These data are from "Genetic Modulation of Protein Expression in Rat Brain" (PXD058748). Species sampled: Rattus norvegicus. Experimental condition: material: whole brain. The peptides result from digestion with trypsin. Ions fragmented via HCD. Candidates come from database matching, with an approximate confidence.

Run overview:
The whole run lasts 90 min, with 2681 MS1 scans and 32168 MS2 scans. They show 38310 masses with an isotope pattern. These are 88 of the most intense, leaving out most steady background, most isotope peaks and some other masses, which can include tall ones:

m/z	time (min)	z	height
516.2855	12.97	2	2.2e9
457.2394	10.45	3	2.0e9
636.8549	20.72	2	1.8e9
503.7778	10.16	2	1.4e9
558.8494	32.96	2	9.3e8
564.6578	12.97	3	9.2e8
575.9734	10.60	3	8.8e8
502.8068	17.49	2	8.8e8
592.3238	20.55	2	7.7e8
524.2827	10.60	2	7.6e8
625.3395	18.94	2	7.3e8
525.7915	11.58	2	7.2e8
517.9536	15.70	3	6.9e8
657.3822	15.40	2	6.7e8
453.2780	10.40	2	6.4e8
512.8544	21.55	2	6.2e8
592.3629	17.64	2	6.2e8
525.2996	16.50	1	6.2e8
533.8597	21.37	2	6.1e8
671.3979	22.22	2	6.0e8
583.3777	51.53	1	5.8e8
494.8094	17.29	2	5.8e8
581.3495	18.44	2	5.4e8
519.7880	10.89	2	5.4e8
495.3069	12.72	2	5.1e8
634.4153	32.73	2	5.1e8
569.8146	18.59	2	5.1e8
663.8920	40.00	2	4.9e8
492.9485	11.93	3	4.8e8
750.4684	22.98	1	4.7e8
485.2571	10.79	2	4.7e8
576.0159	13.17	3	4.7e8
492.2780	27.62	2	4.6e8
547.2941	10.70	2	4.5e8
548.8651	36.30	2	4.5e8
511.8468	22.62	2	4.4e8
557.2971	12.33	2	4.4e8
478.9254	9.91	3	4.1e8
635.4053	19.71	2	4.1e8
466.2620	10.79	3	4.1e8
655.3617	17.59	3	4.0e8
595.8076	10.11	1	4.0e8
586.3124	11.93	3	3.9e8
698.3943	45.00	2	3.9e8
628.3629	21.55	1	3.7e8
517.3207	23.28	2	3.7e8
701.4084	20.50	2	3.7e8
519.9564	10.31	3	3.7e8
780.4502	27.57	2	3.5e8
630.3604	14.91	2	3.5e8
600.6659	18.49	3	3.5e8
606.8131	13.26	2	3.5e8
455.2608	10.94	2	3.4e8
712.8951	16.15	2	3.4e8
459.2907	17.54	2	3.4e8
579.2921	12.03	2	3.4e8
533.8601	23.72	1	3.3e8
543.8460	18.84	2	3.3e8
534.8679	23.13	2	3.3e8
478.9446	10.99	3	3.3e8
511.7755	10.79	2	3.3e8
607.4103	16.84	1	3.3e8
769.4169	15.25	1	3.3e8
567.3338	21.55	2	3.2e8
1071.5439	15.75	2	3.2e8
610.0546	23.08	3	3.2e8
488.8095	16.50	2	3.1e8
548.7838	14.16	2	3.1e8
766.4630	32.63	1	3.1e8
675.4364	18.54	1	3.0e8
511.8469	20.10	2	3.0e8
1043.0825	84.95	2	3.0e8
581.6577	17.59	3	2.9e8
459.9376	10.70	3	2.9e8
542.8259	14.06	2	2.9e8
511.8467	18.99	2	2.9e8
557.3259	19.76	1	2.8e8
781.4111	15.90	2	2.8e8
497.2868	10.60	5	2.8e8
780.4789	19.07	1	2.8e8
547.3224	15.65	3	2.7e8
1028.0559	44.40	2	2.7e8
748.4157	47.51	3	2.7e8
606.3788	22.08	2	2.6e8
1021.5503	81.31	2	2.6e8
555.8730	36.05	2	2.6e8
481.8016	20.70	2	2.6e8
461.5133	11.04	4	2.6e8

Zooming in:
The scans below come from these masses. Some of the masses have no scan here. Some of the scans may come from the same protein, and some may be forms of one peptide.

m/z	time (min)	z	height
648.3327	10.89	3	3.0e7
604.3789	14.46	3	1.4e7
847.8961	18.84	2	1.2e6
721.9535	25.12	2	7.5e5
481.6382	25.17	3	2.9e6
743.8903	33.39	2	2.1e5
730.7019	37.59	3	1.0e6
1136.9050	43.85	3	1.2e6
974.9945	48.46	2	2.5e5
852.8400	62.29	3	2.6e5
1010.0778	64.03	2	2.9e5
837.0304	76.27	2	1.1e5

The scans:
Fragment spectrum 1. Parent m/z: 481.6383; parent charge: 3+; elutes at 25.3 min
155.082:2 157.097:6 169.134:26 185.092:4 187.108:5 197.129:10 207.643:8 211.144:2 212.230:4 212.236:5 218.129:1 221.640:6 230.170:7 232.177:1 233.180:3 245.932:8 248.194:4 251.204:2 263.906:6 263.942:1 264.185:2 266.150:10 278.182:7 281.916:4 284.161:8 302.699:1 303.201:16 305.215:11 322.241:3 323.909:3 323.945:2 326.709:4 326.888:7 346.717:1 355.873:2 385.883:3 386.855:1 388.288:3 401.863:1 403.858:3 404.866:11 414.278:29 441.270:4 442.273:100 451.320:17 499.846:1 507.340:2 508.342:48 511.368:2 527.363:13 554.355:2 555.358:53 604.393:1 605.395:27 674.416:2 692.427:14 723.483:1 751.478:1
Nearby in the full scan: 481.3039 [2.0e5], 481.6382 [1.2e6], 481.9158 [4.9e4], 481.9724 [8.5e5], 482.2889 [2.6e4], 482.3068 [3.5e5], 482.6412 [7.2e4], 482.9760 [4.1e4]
Peptide call: (tmtpro)-HLPVSPGK(tmtpro)
P(correct): 99%
Other candidates: none in contention
Matched peaks:
| m/z | ion |
|---|---|
| 155.082 | int PG |
| 157.097 | int SP-CO |
| 169.134 | int PV-CO |
| 185.092 | int SP |
| 187.108 | int VS |
| 197.129 | int PV |
| 211.144 | int LP |
| 221.640 | b1 2+ |
| 266.150 | int PVS-H2O |
| 278.182 | b2 2+ |
| 284.161 | int PVS |
| 303.201 | y3 2+ |
| 305.215 | cleaved tag |
| 326.709 | b3 2+ |
| 346.717 | y4 2+ |
| 414.278 | a1 |
| 442.273 | b1 |
| 451.320 | y1 |
| 508.342 | y2 |
| 527.363 | a2 |
| 555.358 | b2 |
| 605.395 | y3 |
| 674.416 | y4-H2O |
| 692.427 | y4 |
| 723.483 | a4 |
| 751.478 | b4 |

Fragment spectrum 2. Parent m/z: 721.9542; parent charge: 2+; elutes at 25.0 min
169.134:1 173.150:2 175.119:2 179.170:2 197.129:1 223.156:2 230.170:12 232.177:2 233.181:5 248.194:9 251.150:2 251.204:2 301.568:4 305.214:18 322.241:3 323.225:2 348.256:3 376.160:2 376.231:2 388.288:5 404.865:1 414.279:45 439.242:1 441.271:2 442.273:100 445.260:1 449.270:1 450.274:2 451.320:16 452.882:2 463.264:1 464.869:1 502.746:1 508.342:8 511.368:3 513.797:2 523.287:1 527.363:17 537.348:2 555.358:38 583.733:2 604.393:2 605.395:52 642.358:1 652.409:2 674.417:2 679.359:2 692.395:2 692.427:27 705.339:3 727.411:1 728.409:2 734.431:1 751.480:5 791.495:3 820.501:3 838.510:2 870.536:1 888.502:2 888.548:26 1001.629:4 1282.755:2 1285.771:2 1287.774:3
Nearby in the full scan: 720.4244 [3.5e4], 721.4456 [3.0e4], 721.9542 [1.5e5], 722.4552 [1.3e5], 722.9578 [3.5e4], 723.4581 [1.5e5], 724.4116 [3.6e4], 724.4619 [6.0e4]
Same neutral mass as scan 1, in a different charge state and at about the same time. Recurring here: scan 1's b1, b2, b4, y1, y2, y3 and y4.
Peptide call: (tmtpro)-HLPVSPGK(tmtpro)
P(correct): 99%
Other candidates: none in contention
Matched peaks:
| m/z | ion |
|---|---|
| 169.134 | int PV-CO |
| 197.129 | int PV |
| 305.214 | cleaved tag |
| 414.279 | a1 |
| 442.273 | b1 |
| 451.320 | y1 |
| 508.342 | y2 |
| 527.363 | a2 |
| 537.348 | b2-H2O |
| 555.358 | b2 |
| 605.395 | y3 |
| 652.409 | b3 |
| 674.417 | y4-H2O |
| 692.427 | y4 |
| 751.480 | b4 |
| 791.495 | y5 |
| 820.501 | b5-H2O |
| 838.510 | b5 |
| 870.536 | y6-H2O |
| 888.548 | y6 |
| 1001.629 | y7 |

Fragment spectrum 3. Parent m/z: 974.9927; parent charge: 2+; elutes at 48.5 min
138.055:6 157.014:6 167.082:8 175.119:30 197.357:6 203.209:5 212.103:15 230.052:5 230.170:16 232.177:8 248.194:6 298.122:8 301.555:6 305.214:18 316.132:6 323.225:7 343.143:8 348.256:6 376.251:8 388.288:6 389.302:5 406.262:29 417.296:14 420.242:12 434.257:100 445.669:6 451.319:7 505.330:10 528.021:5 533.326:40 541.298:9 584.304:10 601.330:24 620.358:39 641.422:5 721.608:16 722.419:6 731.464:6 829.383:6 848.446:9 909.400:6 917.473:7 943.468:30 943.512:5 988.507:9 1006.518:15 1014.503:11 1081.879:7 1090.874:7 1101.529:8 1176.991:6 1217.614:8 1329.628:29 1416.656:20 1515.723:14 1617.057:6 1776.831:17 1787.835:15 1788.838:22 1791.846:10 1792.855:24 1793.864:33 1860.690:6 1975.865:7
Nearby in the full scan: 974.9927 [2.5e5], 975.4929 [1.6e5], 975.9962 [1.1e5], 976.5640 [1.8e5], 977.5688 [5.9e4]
Peptide call: (tmtpro)-EVSPMSAPNMPSIER
P(correct): 99%
Other candidates: none in contention
Matched peaks:
| m/z | ion |
|---|---|
| 175.119 | y1 |
| 212.103 | int PN |
| 298.122 | int SPM-H2O |
| 305.214 | cleaved tag |
| 316.132 | int SPM |
| 343.143 | int PNM |
| 406.262 | a1 |
| 434.257 | b1 |
| 505.330 | a2 |
| 533.326 | b2 |
| 584.304 | y5-NH3 |
| 601.330 | y5 |
| 620.358 | b3 |
| 829.383 | y7-NH3 |
| 848.446 | b5 |
| 917.473 | b6-H2O |
| 943.468 | y8 |
| 988.507 | b7-H2O |
| 1006.518 | b7 |
| 1014.503 | y9 |
| 1101.529 | y10 |
| 1217.614 | b9 |
| 1329.628 | y12 |
| 1416.656 | y13 |
| 1515.723 | y14 |

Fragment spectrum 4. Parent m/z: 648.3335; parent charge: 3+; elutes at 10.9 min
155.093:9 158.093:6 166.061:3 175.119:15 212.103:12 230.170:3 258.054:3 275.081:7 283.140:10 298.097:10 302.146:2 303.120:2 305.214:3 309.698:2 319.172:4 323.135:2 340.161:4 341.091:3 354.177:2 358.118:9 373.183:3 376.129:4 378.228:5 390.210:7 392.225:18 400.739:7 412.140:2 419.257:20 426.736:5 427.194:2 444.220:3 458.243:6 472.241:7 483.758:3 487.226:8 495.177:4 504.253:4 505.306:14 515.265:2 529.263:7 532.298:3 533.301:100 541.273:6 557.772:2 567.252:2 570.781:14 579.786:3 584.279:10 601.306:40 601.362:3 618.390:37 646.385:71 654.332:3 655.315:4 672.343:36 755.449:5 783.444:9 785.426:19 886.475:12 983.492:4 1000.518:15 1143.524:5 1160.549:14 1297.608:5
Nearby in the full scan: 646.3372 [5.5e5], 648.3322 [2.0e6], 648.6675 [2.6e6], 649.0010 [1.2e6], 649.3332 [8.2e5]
Peptide call: (tmtpro)-NNIHC(cam)NTIAPNAGSR
P(correct): 99%
Other candidates: none in contention
Matched peaks:
| m/z | ion |
|---|---|
| 158.093 | y1-NH3 |
| 175.119 | y1 |
| 212.103 | int PN |
| 275.081 | int C(cam)N |
| 283.140 | int APN |
| 298.097 | int HC(cam) |
| 302.146 | y3-NH3 |
| 305.214 | cleaved tag |
| 319.172 | y3 |
| 340.161 | int PNAG |
| 354.177 | int APNA |
| 358.118 | int C(cam)NT-H2O |
| 373.183 | y4-NH3 |
| 376.129 | int C(cam)NT |
| 390.210 | y4 |
| 392.225 | b4 2+ |
| 412.140 | int HC(cam)N |
| 419.257 | b1 |
| 427.194 | int PNAGS |
| 472.241 | b5 2+ |
| 487.226 | y5-NH3 |
| 504.253 | y5 |
| 505.306 | a2 |
| 529.263 | b6 2+ |
| 533.301 | b2 |
| 570.781 | b7-H2O 2+ |
| 579.786 | b7 2+ |
| 584.279 | y6-NH3 |
| 601.306 | y6 |
| 618.390 | a3 |
| 646.385 | b3 |
| 654.332 | y7-H2O |
| 655.315 | y7-NH3 |
| 672.343 | y7 |
| 755.449 | a4 |
| 783.444 | b4 |
| 785.426 | y8 |
| 886.475 | y9 |
| 983.492 | y10-NH3 |
| 1000.518 | y10 |
| 1143.524 | y11-NH3 |
| 1160.549 | y11 |
| 1297.608 | y12 |

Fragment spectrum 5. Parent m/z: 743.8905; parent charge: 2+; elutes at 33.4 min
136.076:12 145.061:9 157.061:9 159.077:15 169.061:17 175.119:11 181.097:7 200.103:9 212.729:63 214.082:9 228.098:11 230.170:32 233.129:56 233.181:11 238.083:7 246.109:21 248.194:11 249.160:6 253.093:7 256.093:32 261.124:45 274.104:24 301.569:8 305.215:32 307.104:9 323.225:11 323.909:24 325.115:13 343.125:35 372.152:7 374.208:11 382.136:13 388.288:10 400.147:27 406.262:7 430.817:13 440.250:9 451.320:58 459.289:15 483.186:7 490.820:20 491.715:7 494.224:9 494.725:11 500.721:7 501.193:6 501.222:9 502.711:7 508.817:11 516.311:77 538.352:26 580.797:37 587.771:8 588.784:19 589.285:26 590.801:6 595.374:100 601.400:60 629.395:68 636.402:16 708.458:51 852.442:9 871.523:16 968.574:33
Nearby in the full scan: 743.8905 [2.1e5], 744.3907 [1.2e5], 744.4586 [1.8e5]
Peptide call: (ac)-SGSSGTPYLGSK(tmtpro)
P(correct): 99%
Other candidates: none in contention
Matched peaks:
| m/z | ion |
|---|---|
| 136.076 | immonium Y |
| 159.077 | a2 |
| 169.061 | b2-H2O |
| 246.109 | a3 |
| 256.093 | b3-H2O |
| 274.104 | b3 |
| 305.215 | cleaved tag |
| 343.125 | b4-H2O |
| 374.208 | int PYL |
| 400.147 | b5-H2O |
| 451.320 | y1 |
| 501.193 | b6-H2O |
| 538.352 | y2 |
| 595.374 | y3 |
| 708.458 | y4 |
| 871.523 | y5 |
| 968.574 | y6 |

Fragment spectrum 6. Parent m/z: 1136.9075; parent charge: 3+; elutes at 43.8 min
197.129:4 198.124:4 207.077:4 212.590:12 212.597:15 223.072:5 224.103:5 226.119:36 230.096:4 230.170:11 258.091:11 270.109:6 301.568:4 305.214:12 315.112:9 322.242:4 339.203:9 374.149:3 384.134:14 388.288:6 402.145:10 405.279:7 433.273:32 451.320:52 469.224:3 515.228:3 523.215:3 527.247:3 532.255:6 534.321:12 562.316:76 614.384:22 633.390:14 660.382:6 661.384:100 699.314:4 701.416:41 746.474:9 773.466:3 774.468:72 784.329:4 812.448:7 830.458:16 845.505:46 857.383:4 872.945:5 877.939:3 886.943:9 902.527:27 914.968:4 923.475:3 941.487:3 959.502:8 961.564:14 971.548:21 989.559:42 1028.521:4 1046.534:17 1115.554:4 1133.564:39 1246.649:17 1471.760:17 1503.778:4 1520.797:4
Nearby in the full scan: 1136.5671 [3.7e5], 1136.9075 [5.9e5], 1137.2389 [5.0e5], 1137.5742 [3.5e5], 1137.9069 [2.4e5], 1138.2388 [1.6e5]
Peptide call: (tmtpro)-QEVIAGSPC(cam)GSLM(ox)EGTPQISSEESYK(tmtpro)
P(correct): 90%
Other candidates: none in contention
Matched peaks:
| m/z | ion |
|---|---|
| 198.124 | int PQ-CO |
| 226.119 | int PQ |
| 230.096 | int PC(cam)-CO |
| 258.091 | int PC(cam) |
| 305.214 | cleaved tag |
| 315.112 | int PC(cam)G |
| 339.203 | int PQI |
| 402.145 | int GSPC(cam) |
| 405.279 | a1 |
| 433.273 | b1 |
| 451.320 | y1 |
| 515.228 | int PC(cam)GSL |
| 534.321 | a2 |
| 562.316 | b2 |
| 614.384 | y2 |
| 633.390 | a3 |
| 661.384 | b3 |
| 701.416 | y3 |
| 746.474 | a4 |
| 774.468 | b4 |
| 812.448 | y4-H2O |
| 830.458 | y4 |
| 845.505 | b5 |
| 902.527 | b6 |
| 941.487 | y5-H2O |
| 959.502 | y5 |
| 961.564 | a7 |
| 971.548 | b7-H2O |
| 989.559 | b7 |
| 1028.521 | y6-H2O |
| 1046.534 | y6 |
| 1115.554 | y7-H2O |
| 1133.564 | y7 |
| 1246.649 | b9 |
| 1471.760 | y10 |
| 1503.778 | b12 |

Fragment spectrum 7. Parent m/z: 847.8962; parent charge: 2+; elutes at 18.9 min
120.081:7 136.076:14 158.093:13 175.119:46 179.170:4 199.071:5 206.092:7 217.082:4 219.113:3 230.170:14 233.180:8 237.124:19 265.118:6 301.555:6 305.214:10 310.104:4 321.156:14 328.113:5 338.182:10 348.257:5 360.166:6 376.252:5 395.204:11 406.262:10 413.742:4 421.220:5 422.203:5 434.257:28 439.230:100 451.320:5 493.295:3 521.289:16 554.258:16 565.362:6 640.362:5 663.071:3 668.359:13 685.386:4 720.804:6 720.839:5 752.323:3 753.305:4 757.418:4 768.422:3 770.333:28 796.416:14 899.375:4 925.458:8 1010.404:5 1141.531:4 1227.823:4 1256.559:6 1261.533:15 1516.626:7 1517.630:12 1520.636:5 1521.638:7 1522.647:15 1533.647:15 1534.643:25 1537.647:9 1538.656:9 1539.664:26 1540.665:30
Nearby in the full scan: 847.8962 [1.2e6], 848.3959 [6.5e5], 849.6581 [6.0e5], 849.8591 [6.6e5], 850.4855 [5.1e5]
Peptide call: (tmtpro)-ESFQESEDTYR
P(correct): 99%
Other candidates: none in contention
Matched peaks:
| m/z | ion |
|---|---|
| 120.081 | immonium F |
| 136.076 | immonium Y |
| 158.093 | y1-NH3 |
| 175.119 | y1 |
| 199.071 | int ES-H2O |
| 217.082 | int ES |
| 237.124 | int TY-CO |
| 265.118 | int TY |
| 305.214 | cleaved tag |
| 321.156 | y2-NH3 |
| 338.182 | y2 |
| 406.262 | a1 |
| 421.220 | y3-H2O |
| 422.203 | y3-NH3 |
| 434.257 | b1 |
| 439.230 | y3 |
| 493.295 | a2 |
| 521.289 | b2 |
| 554.258 | y4 |
| 640.362 | a3 |
| 668.359 | b3 |
| 752.323 | y6-H2O |
| 753.305 | y6-NH3 |
| 768.422 | a4 |
| 770.333 | y6 |
| 796.416 | b4 |
| 899.375 | y7 |
| 925.458 | b5 |
| 1010.404 | y8-NH3 |
| 1141.531 | b7 |
| 1256.559 | b8 |
| 1261.533 | y10 |

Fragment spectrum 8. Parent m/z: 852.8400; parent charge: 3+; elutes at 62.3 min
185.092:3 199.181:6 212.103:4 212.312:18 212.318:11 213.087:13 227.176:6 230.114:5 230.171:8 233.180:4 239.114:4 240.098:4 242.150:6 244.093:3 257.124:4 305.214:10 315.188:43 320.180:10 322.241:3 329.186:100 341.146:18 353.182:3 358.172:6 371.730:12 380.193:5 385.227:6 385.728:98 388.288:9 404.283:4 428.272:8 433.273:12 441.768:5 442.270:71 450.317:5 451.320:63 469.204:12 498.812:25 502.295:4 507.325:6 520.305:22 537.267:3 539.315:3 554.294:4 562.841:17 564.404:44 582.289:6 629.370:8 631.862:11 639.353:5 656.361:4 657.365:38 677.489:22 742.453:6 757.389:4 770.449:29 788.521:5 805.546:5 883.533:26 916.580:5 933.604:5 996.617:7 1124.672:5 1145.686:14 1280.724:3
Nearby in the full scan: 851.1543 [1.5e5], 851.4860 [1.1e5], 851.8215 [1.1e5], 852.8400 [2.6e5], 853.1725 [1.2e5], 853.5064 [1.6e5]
Peptide call: (tmtpro)-QSHLLLQSSLPDQQLLK(tmtpro)
P(correct): 99%
Other candidates: none in contention
Matched peaks:
| m/z | ion |
|---|---|
| 185.092 | int PD-CO |
| 199.181 | int LL-CO |
| 213.087 | int PD |
| 227.176 | int LL |
| 242.150 | int LQ |
| 244.093 | int DQ |
| 257.124 | int QQ |
| 305.214 | cleaved tag |
| 320.180 | b3-H2O 2+ |
| 329.186 | b3 2+ |
| 341.146 | int PDQ |
| 385.728 | b4 2+ |
| 433.273 | b1 |
| 442.270 | b5 2+ |
| 451.320 | y1 |
| 469.204 | int PDQQ |
| 498.812 | b6 2+ |
| 502.295 | b2-H2O |
| 520.305 | b2 |
| 562.841 | b7 2+ |
| 564.404 | y2 |
| 582.289 | int PDQQL |
| 629.370 | a3 |
| 639.353 | b3-H2O |
| 657.365 | b3 |
| 677.489 | y3 |
| 742.453 | a4 |
| 770.449 | b4 |
| 788.521 | y4-NH3 |
| 805.546 | y4 |
| 883.533 | b5 |
| 916.580 | y5-NH3 |
| 933.604 | y5 |
| 996.617 | b6 |
| 1124.672 | b7 |
| 1145.686 | y7 |
| 1280.724 | b9-H2O |

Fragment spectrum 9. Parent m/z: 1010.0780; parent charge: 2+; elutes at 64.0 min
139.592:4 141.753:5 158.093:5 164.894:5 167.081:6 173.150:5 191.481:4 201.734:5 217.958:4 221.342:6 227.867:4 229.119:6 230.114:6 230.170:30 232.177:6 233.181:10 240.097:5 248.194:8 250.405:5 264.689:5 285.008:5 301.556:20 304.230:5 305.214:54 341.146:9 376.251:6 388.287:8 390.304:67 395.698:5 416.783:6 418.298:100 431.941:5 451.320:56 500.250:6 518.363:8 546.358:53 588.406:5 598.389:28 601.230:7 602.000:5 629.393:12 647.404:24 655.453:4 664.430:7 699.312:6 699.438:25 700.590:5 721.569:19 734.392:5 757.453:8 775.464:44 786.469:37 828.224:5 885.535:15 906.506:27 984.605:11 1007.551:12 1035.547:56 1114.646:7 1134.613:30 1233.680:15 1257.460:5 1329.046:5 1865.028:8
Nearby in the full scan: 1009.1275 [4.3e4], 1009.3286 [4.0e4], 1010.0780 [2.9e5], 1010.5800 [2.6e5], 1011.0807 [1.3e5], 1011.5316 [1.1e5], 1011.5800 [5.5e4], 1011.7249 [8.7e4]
Peptide call: (tmtpro)-IQTQMEVVSTFK(tmtpro)
P(correct): 99%
Other candidates: none in contention
Matched peaks:
| m/z | ion |
|---|---|
| 229.119 | int EV |
| 230.114 | int QT |
| 305.214 | cleaved tag |
| 390.304 | a1 |
| 418.298 | b1 |
| 451.320 | y1 |
| 518.363 | a2 |
| 546.358 | b2 |
| 598.389 | y2 |
| 629.393 | b3-H2O |
| 647.404 | b3 |
| 699.438 | y3 |
| 757.453 | b4-H2O |
| 775.464 | b4 |
| 786.469 | y4 |
| 885.535 | y5 |
| 906.506 | b5 |
| 984.605 | y6 |
| 1007.551 | a6 |
| 1035.547 | b6 |
| 1134.613 | b7 |
| 1233.680 | b8 |

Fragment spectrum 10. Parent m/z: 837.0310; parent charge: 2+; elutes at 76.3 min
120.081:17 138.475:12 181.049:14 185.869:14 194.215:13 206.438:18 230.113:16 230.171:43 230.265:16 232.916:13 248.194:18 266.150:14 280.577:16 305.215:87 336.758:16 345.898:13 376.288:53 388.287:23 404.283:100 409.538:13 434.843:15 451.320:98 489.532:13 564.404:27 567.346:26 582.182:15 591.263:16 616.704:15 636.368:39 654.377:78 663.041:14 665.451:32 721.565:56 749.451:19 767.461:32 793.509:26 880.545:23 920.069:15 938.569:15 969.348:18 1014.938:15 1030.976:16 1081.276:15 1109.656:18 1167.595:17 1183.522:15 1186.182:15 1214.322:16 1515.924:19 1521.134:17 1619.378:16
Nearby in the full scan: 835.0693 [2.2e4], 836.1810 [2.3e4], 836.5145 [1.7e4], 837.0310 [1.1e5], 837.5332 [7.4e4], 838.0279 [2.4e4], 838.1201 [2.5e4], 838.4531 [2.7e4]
Peptide call: (tmtpro)-VYSILGATLK(tmtpro)
P(correct): 99%
Other candidates: none in contention
Matched peaks:
| m/z | ion |
|---|---|
| 230.113 | int GAT |
| 305.215 | cleaved tag |
| 376.288 | a1 |
| 404.283 | b1 |
| 451.320 | y1 |
| 564.404 | y2 |
| 567.346 | b2 |
| 636.368 | b3-H2O |
| 654.377 | b3 |
| 665.451 | y3 |
| 749.451 | b4-H2O |
| 767.461 | b4 |
| 793.509 | y5 |
| 880.545 | b5 |
| 1109.656 | b8 |

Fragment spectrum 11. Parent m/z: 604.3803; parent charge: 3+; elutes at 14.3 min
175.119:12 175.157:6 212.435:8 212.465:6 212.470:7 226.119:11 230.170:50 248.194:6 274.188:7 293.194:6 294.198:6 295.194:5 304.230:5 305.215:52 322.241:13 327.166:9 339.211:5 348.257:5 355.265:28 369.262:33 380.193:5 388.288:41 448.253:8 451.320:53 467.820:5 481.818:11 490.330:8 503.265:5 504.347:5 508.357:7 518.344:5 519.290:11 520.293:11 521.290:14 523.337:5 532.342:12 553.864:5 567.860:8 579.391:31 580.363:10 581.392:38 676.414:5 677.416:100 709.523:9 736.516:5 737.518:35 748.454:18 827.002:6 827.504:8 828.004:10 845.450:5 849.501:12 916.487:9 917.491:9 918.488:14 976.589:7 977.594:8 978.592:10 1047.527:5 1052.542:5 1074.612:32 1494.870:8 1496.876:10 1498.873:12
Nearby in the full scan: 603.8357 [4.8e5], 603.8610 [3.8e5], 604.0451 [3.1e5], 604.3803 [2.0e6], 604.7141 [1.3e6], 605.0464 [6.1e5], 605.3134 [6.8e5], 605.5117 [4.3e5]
Peptide call: (tmtpro)-K(tmtpro)PQTAPEK(tmtpro)
P(correct): 99%
Other candidates: none in contention
Matched peaks:
| m/z | ion |
|---|---|
| 305.215 | cleaved tag |
| 327.166 | int PQT |
| 339.211 | y3 2+ |
| 369.262 | b1 2+ |
| 451.320 | y1 |
| 481.818 | b3 2+ |
| 523.337 | b4-H2O 2+ |
| 532.342 | b4 2+ |
| 567.860 | b5 2+ |
| 580.363 | y2 |
| 677.416 | y3 |
| 709.523 | a1 |
| 737.518 | b1 |
| 748.454 | y4 |
| 849.501 | y5 |
| 1074.612 | y7 |

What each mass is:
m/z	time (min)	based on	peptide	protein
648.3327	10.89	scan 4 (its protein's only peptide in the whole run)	(tmtpro)-NNIHC(cam)NTIAPNAGSR	Hsd17b4 (rests on one peptide)
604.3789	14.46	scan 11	(tmtpro)-K(tmtpro)PQTAPEK(tmtpro)	Ank2
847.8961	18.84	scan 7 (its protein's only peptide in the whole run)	(tmtpro)-ESFQESEDTYR	Tut7 (rests on one peptide)
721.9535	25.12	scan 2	(tmtpro)-HLPVSPGK(tmtpro)	Ank2
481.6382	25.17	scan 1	(tmtpro)-HLPVSPGK(tmtpro)	Ank2
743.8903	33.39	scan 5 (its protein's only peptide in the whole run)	(ac)-SGSSGTPYLGSK(tmtpro)	Lsm14b (rests on one peptide)
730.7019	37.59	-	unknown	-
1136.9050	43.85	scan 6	(tmtpro)-QEVIAGSPC(cam)GSLM(ox)EGTPQISSEESYK(tmtpro)	Ank2
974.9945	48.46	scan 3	(tmtpro)-EVSPMSAPNMPSIER	Cacna1e
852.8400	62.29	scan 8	(tmtpro)-QSHLLLQSSLPDQQLLK(tmtpro)	Shtn1
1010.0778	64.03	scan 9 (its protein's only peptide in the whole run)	(tmtpro)-IQTQMEVVSTFK(tmtpro)	Atp2b3 (rests on one peptide)
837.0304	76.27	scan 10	(tmtpro)-VYSILGATLK(tmtpro)	Wdr1

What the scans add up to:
- Scans 1, 2, 6 and 11: 3 peptides of Ankyrin 2 (Ank2, A0A0G2KAS9). These scans cover residues 1668-1675, 1969-1976 and 2224-2249 of its 4013 residues.